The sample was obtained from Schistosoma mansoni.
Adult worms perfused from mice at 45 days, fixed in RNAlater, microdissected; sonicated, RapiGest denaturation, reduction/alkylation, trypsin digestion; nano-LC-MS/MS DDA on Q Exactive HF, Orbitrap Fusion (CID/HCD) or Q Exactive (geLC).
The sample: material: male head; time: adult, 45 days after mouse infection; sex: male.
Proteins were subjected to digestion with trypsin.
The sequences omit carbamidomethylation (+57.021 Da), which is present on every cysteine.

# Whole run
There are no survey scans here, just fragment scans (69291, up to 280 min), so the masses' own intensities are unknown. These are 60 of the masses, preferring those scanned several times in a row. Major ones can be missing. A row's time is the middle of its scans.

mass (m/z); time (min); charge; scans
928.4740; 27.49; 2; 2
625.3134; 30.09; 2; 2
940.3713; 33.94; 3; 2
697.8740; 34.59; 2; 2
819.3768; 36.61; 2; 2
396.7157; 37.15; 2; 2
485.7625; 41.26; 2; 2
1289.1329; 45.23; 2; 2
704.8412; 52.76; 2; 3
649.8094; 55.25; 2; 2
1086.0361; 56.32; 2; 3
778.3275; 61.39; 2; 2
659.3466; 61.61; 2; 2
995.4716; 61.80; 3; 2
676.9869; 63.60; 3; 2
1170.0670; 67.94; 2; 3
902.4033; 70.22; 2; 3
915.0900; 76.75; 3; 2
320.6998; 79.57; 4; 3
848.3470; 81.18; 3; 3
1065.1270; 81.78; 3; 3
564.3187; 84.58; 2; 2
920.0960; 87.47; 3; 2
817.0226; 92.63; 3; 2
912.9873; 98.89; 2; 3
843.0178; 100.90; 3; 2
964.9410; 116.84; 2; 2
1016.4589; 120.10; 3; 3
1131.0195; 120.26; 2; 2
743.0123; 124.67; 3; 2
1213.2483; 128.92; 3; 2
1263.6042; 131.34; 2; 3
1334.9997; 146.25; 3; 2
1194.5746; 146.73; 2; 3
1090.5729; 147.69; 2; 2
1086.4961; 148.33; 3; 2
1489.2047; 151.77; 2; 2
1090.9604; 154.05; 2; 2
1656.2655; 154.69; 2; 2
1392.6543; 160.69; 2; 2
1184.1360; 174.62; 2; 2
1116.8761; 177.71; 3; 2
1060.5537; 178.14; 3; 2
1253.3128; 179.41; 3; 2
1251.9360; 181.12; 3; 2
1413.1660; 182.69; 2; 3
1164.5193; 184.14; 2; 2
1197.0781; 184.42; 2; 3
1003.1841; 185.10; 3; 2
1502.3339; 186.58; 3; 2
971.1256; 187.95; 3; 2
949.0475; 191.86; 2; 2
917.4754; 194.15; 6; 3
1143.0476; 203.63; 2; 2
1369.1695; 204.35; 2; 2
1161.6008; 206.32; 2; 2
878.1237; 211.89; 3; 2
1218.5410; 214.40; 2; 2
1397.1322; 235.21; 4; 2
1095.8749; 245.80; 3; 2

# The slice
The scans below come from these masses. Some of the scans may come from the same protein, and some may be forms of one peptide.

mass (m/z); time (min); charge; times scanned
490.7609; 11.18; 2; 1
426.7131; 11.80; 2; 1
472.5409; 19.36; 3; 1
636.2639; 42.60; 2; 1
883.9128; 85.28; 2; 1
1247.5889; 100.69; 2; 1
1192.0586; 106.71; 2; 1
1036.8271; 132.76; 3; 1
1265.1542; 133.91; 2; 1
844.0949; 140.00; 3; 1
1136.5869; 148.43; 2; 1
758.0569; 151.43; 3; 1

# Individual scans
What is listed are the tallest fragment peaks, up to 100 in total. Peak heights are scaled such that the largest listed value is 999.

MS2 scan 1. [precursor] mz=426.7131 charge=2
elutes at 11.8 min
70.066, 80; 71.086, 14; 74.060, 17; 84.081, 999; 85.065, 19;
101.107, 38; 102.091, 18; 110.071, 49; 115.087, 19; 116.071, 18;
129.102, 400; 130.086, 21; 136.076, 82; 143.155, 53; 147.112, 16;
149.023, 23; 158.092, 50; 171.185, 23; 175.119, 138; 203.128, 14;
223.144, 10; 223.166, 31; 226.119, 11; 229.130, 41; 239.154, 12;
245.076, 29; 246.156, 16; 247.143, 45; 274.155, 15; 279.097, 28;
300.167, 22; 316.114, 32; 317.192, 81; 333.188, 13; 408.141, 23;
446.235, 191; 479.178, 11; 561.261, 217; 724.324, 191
Assignment: KYDEAAR (prob. 0.99)
Protein: Tropomyosin-2 (P42638)
Fragment matches:
immonium K-NH3	84.081
a1	101.107
immonium Y	136.076
y1-NH3	158.092
y1	175.119
y2-NH3	229.130
y2	246.156
b2-H2O	274.155
y3-NH3	300.167
internal-DEA	316.114
y3	317.192
internal-YDE	408.141
y4	446.235
internal-YDEA	479.178
y5	561.261
y6	724.324

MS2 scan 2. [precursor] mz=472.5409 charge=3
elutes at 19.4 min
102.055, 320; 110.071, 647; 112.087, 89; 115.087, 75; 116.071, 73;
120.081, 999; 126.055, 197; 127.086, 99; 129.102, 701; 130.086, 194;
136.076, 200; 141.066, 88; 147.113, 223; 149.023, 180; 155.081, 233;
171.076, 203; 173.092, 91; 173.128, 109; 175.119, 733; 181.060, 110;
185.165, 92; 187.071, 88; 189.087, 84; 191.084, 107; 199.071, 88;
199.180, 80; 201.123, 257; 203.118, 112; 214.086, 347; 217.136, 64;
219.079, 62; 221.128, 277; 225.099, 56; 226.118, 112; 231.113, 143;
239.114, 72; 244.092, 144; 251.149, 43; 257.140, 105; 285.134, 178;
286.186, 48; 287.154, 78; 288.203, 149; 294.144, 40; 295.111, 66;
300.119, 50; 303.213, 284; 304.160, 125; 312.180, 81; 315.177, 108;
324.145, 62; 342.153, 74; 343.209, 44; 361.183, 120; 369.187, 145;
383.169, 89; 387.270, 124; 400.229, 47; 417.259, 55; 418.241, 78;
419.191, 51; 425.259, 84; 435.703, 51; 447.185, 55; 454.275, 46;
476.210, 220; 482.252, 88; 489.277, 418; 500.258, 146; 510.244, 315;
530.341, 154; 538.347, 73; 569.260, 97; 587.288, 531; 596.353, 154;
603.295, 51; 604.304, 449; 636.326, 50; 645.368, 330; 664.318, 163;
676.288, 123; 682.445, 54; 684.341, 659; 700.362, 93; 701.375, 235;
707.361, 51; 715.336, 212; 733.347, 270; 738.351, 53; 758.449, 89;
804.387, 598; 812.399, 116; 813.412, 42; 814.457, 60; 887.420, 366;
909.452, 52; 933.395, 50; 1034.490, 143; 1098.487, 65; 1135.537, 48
Assignment: ESTFM(ox)AEDADRK (prob. 0.99)
Protein: Tropomyosin-2 (P42638)
Fragment matches:
a1	102.055
immonium R-NH3	112.087
immonium F	120.081
y1-H2O	129.102
y1-NH3	130.086
y1	147.113
a2	189.087
b2-H2O	199.071
y2-NH3	286.186
y5-NH3^2	294.144
b3-H2O	300.119
y2	303.213
y3-H2O	400.229
y3	418.241
b4-H2O	447.185
y8^2	476.210
y4	489.277
y5	604.304
y6-H2O	715.336
y6	733.347
y7	804.387
y8-CH4SO	887.420
y9-CH4SO	1034.490
y9	1098.487
y10-CH4SO	1135.537
Likely co-fragmented peptide: ADIDLNKR, 2+, precursor 472.76. Ions: y1 175.119, b2 187.071, y3 417.259, y4 530.341, y5 645.368, y6 758.449

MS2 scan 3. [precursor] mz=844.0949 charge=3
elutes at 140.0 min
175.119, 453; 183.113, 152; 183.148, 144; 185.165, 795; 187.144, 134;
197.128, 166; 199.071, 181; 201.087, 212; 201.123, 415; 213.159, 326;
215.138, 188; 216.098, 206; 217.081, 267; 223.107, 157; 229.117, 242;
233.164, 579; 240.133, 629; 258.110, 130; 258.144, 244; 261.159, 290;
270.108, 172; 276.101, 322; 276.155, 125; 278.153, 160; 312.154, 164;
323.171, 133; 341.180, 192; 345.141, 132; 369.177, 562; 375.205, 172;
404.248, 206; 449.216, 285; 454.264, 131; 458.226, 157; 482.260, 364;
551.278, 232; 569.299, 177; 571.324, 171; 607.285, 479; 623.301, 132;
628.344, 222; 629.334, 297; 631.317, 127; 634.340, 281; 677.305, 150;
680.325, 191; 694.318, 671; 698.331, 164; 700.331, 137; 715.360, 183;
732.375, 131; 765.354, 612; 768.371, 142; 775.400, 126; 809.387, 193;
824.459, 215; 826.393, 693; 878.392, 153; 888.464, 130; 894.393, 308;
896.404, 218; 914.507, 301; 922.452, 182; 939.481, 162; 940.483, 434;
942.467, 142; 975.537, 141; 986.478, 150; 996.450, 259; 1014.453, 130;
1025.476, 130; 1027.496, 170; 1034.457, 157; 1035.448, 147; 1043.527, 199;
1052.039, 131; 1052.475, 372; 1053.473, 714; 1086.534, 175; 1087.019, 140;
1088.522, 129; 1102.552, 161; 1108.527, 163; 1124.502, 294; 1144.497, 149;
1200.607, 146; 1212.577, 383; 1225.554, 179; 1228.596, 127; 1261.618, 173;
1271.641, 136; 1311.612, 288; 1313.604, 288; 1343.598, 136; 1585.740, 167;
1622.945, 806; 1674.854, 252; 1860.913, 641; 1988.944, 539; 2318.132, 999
Assignment: LVNTLQ(deam)ADADRLEDELVTEKEK (prob. 0.65); else LVN(deam)TLQADADRLEDELVTEKEK (prob. 0.10); else something unlisted (prob. 0.25)
Too few site-determining ions to place the modification firmly.
Protein: Tropomyosin-2 (P42638), if the peptide is right
Fragment matches under the best match:
a2	185.165
b2	213.159
internal-ADA	258.110
y2-H2O	258.144
y2	276.155
y3	404.248
internal-NTLQ(deam)	458.226
y5	634.340
y16-NH3^2	922.452
y8	975.537
y17-H2O^2	986.478
b10-NH3	1025.476
y19^2	1102.552
y21-NH3^2	1200.607
y14	1674.854
y16	1860.913
y20	2318.132

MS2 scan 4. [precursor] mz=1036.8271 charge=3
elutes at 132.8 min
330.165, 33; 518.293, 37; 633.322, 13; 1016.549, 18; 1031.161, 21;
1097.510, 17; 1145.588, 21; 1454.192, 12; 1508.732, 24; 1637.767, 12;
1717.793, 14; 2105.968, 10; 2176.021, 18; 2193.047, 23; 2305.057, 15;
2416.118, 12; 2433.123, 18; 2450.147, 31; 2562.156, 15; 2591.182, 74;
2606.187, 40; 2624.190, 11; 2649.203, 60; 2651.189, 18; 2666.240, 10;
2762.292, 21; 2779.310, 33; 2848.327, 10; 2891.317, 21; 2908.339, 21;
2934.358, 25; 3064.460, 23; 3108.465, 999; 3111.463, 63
Assignment: SLEISEQEAAQREEAYEENIRDLTER (prob. 0.90)
Protein: Tropomyosin-2 (P42638)
Fragment matches:
b3	330.165
y4	518.293
y5	633.322
y8	1016.549
precursor-NH3^3	1031.161
y9	1145.588
y12	1508.732
y13	1637.767
y18-NH3	2176.021
y18	2193.047
y19-NH3	2305.057
y20-NH3	2433.123
y20	2450.147
y21-NH3	2562.156
b22	2591.182
y22-NH3	2649.203
y22	2666.240
y23-NH3	2762.292
y23	2779.310
y24-NH3	2891.317
y24	2908.339
b25	2934.358
precursor	3108.465

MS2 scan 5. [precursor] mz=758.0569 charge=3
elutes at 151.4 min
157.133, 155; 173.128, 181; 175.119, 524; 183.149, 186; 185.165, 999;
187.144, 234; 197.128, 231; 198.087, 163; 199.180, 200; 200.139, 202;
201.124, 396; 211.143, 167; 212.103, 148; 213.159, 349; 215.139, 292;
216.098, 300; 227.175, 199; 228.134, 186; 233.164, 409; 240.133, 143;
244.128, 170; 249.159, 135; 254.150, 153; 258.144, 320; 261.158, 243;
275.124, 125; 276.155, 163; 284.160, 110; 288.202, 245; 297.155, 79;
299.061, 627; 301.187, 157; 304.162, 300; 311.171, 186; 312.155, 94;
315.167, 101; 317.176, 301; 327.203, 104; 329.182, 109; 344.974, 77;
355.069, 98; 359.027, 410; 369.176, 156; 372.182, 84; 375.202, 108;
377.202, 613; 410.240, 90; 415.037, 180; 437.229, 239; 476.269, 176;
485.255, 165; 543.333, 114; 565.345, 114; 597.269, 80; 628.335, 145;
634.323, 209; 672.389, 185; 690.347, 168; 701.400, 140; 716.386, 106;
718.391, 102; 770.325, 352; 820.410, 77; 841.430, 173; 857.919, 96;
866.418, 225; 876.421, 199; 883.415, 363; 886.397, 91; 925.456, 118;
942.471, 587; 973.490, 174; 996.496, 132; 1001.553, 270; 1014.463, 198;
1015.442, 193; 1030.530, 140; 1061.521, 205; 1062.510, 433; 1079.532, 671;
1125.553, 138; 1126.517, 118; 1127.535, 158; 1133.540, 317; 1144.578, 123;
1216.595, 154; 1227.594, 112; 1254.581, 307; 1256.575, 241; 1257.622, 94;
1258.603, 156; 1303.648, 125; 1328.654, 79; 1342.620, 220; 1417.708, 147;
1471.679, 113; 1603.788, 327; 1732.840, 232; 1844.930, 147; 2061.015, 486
Assignment: LVNTLQADADRLEDELVTEK (prob. 0.99)
Protein: Tropomyosin-2 (P42638)
Fragment matches:
a2	185.165
b2	213.159
y2-H2O	258.144
y2	276.155
b3	327.203
y3	377.202
b4-H2O	410.240
y4	476.269
y6	718.391
y15-NH3^2	857.919
y15^2	866.418
y17^2	973.490
y18^2	1030.530
y11-H2O	1328.654
y12	1417.708
y14	1603.788
y16	1844.930

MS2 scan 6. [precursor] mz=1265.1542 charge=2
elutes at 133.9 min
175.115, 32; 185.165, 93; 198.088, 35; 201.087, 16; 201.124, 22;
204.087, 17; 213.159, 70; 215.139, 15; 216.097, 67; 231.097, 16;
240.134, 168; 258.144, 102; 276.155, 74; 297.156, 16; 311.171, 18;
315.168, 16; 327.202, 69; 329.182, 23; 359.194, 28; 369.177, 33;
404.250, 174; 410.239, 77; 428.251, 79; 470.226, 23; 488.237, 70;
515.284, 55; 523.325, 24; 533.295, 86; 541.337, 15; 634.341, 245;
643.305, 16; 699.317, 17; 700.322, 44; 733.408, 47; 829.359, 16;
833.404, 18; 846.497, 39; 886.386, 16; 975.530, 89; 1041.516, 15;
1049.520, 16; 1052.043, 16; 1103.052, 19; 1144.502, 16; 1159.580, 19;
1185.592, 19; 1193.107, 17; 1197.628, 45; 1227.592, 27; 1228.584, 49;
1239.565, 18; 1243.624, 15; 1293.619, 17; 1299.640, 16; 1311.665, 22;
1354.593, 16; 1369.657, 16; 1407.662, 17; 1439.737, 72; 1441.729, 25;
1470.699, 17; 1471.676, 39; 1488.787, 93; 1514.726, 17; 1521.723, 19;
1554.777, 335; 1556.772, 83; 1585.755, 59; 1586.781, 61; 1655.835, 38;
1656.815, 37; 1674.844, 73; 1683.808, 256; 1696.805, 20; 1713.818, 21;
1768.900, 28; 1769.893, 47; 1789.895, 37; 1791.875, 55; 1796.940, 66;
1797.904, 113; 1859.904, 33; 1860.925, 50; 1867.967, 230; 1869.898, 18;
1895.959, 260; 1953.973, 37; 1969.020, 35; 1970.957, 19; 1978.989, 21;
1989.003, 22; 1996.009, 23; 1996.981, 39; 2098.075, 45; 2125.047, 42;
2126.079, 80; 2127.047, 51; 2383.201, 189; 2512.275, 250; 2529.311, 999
Against scan 5, the neutral mass is about 257.14 Da heavier. Recurring here: scan 5's b2, b3 and y2. Shifted by that mass: that scan's y3 to 634.341 (y5 here), y4 to 733.408 (y6 here), y6 to 975.530 (y8 here), y12 to 1674.844 (y14 here), y14 to 1860.925 (y16 here).
Assignment: LVNTLQADADRLEDELVTEKEK (prob. 0.99)
Protein: Tropomyosin-2 (P42638)
Fragment matches:
a2	185.165
internal-NT-H2O	198.088
internal-VT	201.124
b2	213.159
internal-TL	215.139
internal-NT	216.097
internal-TE	231.097
y2-H2O	258.144
y2	276.155
internal-VNT-H2O	297.156
internal-NTL-H2O	311.171
internal-VNT	315.168
b3	327.202
internal-NTL	329.182
internal-TEK	359.194
y3	404.250
b4-H2O	410.239
b4	428.251
internal-TEKE	488.237
y4-H2O	515.284
b5-H2O	523.325
y4	533.295
b5	541.337
y5	634.341
y6	733.408
b15-H2O^2	833.404
y7	846.497
y8	975.530
b10	1041.516
b11	1197.628
b13	1439.737
y12	1488.787
b14	1554.777
y13-NH3	1586.781
y14-H2O	1656.815
y14	1674.844
b15	1683.808
y15	1789.895
y16	1860.925
a17	1867.967
b17	1895.959
a18	1969.020
y17-H2O	1970.957
b18-H2O	1978.989
y17	1989.003
b18	1996.981
a19	2098.075
b19	2126.079
b21	2383.201
precursor	2529.311

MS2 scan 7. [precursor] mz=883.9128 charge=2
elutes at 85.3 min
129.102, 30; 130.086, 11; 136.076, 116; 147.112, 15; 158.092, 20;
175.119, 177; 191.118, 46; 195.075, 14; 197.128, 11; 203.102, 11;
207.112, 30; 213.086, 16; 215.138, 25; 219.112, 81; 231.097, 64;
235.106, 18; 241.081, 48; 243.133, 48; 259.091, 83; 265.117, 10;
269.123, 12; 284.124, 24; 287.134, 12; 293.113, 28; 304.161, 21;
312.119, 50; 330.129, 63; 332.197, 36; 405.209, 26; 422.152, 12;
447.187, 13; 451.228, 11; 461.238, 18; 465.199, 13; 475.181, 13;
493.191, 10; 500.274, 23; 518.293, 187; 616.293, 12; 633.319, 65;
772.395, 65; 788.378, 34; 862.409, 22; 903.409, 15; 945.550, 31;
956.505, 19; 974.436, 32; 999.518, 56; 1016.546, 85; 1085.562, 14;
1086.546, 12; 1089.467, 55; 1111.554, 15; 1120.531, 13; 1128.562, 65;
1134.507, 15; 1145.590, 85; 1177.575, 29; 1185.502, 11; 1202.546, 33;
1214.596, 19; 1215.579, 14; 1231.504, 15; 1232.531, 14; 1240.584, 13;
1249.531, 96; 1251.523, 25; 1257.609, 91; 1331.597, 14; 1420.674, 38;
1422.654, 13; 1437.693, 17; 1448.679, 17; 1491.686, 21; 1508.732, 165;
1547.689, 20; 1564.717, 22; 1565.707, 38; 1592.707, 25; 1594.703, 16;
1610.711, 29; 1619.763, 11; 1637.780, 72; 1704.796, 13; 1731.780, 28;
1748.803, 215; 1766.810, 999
Relative to scan 4, the neutral mass is about 1341.65 Da lighter. Recurring here: scan 4's y4, y5, y8, y9, y12 and y13. Shifted by that mass: scan 4's b22 to 1249.531 (b10 here), b25 to 1592.707 (b13 here), y23 to 1437.693 (y11 here).
Assignment: EEAYEENIRDLTER (prob. 0.99)
Protein: Tropomyosin-2 (P42638)
Fragment matches:
immonium Y	136.076
y1-NH3	158.092
y1	175.119
internal-LT-H2O	197.128
internal-AY-CO	207.112
internal-LT	215.138
a2	231.097
internal-AY	235.106
b2-H2O	241.081
b2	259.091
internal-YE-CO	265.117
y2-NH3	287.134
internal-YE	293.113
y2	304.161
b3-H2O	312.119
b3	330.129
y3	405.209
internal-YEE	422.152
a4	465.199
b4-H2O	475.181
b4	493.191
y4	518.293
y5-NH3	616.293
y5	633.319
y6-NH3	772.395
y8-NH3	999.518
y8	1016.546
y9-NH3	1128.562
b9	1134.507
y9	1145.590
b10	1249.531
y10-NH3	1257.609
y11-NH3	1420.674
y11	1437.693
y12	1508.732
a13	1564.717
a13 M+1	1565.707
b13	1592.707
y13-H2O	1619.763
y13	1637.780
precursor	1766.810

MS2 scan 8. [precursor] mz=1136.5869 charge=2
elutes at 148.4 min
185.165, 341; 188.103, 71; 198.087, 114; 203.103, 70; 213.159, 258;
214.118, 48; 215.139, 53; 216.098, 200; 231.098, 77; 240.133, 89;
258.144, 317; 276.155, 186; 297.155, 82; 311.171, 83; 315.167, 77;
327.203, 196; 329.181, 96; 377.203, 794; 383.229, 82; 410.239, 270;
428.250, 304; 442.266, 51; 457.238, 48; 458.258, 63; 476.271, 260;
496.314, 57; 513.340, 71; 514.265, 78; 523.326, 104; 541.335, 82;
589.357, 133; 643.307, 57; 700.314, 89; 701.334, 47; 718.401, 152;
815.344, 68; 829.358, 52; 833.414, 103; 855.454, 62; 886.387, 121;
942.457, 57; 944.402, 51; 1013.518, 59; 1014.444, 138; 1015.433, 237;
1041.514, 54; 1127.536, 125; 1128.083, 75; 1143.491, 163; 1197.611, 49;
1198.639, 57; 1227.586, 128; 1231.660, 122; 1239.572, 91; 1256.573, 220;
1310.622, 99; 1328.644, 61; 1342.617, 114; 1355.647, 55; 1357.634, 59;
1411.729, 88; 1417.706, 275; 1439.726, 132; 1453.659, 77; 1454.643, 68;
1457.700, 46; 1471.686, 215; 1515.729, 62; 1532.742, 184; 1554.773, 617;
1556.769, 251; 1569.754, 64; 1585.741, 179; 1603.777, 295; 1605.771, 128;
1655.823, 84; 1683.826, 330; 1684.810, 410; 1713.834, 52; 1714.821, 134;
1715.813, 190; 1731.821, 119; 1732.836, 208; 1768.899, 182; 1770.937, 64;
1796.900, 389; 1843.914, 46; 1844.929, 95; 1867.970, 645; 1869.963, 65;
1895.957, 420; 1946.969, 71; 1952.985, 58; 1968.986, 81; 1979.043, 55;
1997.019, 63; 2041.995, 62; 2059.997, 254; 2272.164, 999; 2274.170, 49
Same neutral mass as scan 5, in a different charge state, but 3 min earlier. Recurring here: scan 5's b3, y2, y3, y4, y6, y12, y14 and y16.
Assignment: LVNTLQADADRLEDELVTEK (prob. 0.99)
Protein: Tropomyosin-2 (P42638)
Fragment matches:
a2	185.165
internal-NT-CO	188.103
internal-NT-H2O	198.087
internal-TE-CO	203.103
b2	213.159
internal-VN	214.118
internal-TL	215.139
internal-NT	216.098
internal-TE	231.098
y2-H2O	258.144
y2	276.155
internal-VNT-H2O	297.155
internal-NTL-H2O	311.171
internal-VNT	315.167
b3	327.203
internal-NTL	329.181
y3	377.203
b4-H2O	410.239
b4	428.250
internal-NTLQ	457.238
y4-H2O	458.258
y4	476.271
a5	513.340
internal-DRLE	514.265
b5-H2O	523.326
b5	541.335
y5	589.357
y6	718.401
y7	833.414
b8	855.454
a10	1013.518
b10	1041.514
precursor-NH3^2	1128.083
b11	1197.611
y10	1231.660
y11-H2O	1328.644
y12	1417.706
b13	1439.726
y13-NH3	1515.729
y13	1532.742
b14	1554.773
y14-H2O	1585.741
y14	1603.777
a15	1655.823
b15	1683.826
y15-H2O	1713.834
y15-NH3	1714.821
y15-NH3 M+1	1715.813
y15	1731.821
y15 M+1	1732.836
a16	1768.899
b16	1796.900
y16	1844.929
a17	1867.970
b17	1895.957
b18	1997.019
y18-H2O	2041.995
y18	2059.997
precursor	2272.164

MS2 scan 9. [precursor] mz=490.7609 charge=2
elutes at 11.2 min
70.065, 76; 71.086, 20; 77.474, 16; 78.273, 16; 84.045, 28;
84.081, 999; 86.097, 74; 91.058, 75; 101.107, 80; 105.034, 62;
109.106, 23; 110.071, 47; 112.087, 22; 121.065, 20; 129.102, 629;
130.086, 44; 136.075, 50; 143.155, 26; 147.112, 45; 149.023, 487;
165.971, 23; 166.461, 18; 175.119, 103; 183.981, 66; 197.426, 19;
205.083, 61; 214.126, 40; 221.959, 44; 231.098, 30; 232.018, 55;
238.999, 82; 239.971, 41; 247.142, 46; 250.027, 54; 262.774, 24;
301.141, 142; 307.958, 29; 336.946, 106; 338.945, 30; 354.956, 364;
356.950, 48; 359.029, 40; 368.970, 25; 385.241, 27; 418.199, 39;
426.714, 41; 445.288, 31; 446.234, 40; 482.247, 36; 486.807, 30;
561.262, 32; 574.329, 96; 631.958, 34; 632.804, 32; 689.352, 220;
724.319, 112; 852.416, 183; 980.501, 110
Relative to scan 1, the neutral mass is about 128.10 Da heavier. Moved by the same mass: scan 1's y3 to 445.288 (y4 here), y4 to 574.329 (y5 here), y5 to 689.352 (y6 here), y6 to 852.416 (y7 here).
Assignment: KYDEAARK (prob. 0.99)
Protein: Tropomyosin-2 (P42638)
Fragment matches:
immonium E-H2O	84.045
immonium K-NH3	84.081
a1	101.107
immonium R-NH3	112.087
y1-H2O	129.102
y1-NH3	130.086
immonium Y	136.075
y1	147.112
y7-NH3^2	418.199
y7^2	426.714
y4	445.288
precursor-NH3^2	482.247
y5	574.329
y6	689.352
y7	852.416

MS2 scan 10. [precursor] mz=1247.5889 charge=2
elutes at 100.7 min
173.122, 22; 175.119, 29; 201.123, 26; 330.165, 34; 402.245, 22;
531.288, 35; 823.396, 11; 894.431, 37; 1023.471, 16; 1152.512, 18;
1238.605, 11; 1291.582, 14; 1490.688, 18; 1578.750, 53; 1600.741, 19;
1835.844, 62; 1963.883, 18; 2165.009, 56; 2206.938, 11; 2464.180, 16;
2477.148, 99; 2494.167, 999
Relative to scan 4, the neutral mass is about 614.30 Da lighter. Recurring here: scan 4's b3. Shifted by that mass: scan 4's y8 to 402.245 (y3 here), y9 to 531.288 (y4 here), y12 to 894.431 (y7 here), y13 to 1023.471 (y8 here), y18 to 1578.750 (y13 here).
Assignment: SLEISEQEAAQREEAYEENIR (prob. 0.99)
Protein: Tropomyosin-2 (P42638)
Fragment matches:
y1	175.119
b2	201.123
b3	330.165
y3	402.245
y4	531.288
y6	823.396
y7	894.431
y8	1023.471
y9	1152.512
y10-NH3	1291.582
y12-NH3	1490.688
y13	1578.750
b14	1600.741
y15	1835.844
b17	1963.883
y18	2165.009
precursor	2494.167

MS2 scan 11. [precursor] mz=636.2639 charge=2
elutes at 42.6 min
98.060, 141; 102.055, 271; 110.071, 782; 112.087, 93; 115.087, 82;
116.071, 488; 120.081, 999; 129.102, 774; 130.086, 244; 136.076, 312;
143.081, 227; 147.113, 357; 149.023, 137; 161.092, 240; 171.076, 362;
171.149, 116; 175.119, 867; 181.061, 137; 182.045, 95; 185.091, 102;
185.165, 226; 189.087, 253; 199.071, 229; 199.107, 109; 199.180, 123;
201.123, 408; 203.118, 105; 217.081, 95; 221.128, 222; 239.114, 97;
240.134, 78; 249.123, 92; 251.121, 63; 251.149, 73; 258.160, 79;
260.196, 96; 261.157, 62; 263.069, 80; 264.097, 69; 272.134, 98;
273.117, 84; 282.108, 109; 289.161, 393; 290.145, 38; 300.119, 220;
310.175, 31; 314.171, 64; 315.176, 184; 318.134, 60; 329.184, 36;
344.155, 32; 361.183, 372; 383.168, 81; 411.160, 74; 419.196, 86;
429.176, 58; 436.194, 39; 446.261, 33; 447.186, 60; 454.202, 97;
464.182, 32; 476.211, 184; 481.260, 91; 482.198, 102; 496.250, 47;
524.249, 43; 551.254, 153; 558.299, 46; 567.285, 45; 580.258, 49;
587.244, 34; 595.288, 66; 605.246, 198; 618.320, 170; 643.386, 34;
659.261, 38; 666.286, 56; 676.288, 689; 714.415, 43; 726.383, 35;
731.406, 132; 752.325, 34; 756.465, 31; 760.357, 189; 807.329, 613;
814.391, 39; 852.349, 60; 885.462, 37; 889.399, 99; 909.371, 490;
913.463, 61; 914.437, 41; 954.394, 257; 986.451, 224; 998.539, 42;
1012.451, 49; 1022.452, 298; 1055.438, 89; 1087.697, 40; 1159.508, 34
Assignment: ESTFMAEDADR (prob. 0.99)
Protein: Tropomyosin-2 (P42638)
Fragment matches:
a1	102.055
immonium R-NH3	112.087
immonium F	120.081
y1	175.119
a2	189.087
b2-H2O	199.071
b2	217.081
y2-H2O	272.134
y2-NH3	273.117
y2	290.145
b3-H2O	300.119
b3	318.134
y3-NH3	344.155
y3	361.183
b4-H2O	447.186
y4	476.211
y5-H2O	587.244
y5	605.246
y6-NH3	659.261
y6	676.288
y7	807.329
y8	954.394
y9	1055.438

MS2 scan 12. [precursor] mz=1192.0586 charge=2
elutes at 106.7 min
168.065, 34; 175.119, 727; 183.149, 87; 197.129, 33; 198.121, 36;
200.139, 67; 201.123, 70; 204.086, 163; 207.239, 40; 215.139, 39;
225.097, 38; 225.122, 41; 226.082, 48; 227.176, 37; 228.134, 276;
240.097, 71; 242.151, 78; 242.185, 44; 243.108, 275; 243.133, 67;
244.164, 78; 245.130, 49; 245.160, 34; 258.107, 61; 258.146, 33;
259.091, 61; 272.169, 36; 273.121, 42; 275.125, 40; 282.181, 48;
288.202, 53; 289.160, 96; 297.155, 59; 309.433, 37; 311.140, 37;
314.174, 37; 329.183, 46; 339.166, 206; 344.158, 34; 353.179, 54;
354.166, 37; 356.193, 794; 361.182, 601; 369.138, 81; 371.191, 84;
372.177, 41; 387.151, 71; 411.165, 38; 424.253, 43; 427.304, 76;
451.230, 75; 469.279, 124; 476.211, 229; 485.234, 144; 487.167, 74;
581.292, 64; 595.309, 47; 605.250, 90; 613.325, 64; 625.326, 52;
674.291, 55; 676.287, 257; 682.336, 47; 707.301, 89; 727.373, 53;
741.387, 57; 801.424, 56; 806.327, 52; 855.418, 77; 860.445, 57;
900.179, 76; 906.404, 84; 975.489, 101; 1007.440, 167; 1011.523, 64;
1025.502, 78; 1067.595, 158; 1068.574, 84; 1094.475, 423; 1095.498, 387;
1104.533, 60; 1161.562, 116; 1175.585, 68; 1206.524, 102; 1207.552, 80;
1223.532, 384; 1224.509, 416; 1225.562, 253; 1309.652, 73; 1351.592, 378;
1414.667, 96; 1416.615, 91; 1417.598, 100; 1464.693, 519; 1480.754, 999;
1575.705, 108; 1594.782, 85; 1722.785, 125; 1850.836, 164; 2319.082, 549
Relative to scan 11, this peptide measures about 1111.59 Da heavier. Recurring here: scan 11's y1, y3, y4, y5 and y6.
Assignment: INQLEEQLKESTFM(ox)AEDADR (prob. 0.99)
Protein: Tropomyosin-2 (P42638)
Fragment matches:
y1	175.119
a2	200.139
b2	228.134
y2-NH3	273.121
b3-NH3	339.166
y3-NH3	344.158
internal-QLE-H2O	353.179
internal-LEE-H2O	354.166
b3	356.193
y3	361.182
internal-EEQ-H2O	369.138
internal-QLE	371.191
internal-LEE	372.177
internal-EEQ	387.151
b4	469.279
y4	476.211
internal-NQLE	485.234
b5-NH3	581.292
y5	605.250
b10^2	613.325
y6	676.287
b7	855.418
y9-CH4SO	1007.440
y10-CH4SO	1094.475
y13-CH4SO	1464.693
y16-CH4SO	1850.836

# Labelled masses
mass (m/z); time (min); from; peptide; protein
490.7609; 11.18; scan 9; KYDEAARK; Tropomyosin-2 (P42638)
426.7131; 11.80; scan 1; KYDEAAR; Tropomyosin-2 (P42638)
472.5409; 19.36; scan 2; ESTFM(ox)AEDADRK; Tropomyosin-2 (P42638)
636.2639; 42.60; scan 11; ESTFMAEDADR; Tropomyosin-2 (P42638)
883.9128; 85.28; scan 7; EEAYEENIRDLTER; Tropomyosin-2 (P42638)
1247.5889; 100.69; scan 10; SLEISEQEAAQREEAYEENIR; Tropomyosin-2 (P42638)
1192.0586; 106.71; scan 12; INQLEEQLKESTFM(ox)AEDADR; Tropomyosin-2 (P42638)
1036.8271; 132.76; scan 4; SLEISEQEAAQREEAYEENIRDLTER; Tropomyosin-2 (P42638)
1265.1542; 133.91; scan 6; LVNTLQADADRLEDELVTEKEK; Tropomyosin-2 (P42638)
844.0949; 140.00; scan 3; LVNTLQ(deam)ADADRLEDELVTEKEK (uncertain); Tropomyosin-2 (P42638), if the peptide is right
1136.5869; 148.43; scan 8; LVNTLQADADRLEDELVTEK; Tropomyosin-2 (P42638)
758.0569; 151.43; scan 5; LVNTLQADADRLEDELVTEK; Tropomyosin-2 (P42638)

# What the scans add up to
- Scans 1, 2, 4, 5, 6, 7, 8, 9, 10, 11 and 12: 10 peptides of Tropomyosin-2 (P42638). These scans cover residues 141-168, 206-231 and 245-266 of its 284 residues. Scan 3 may belong here too.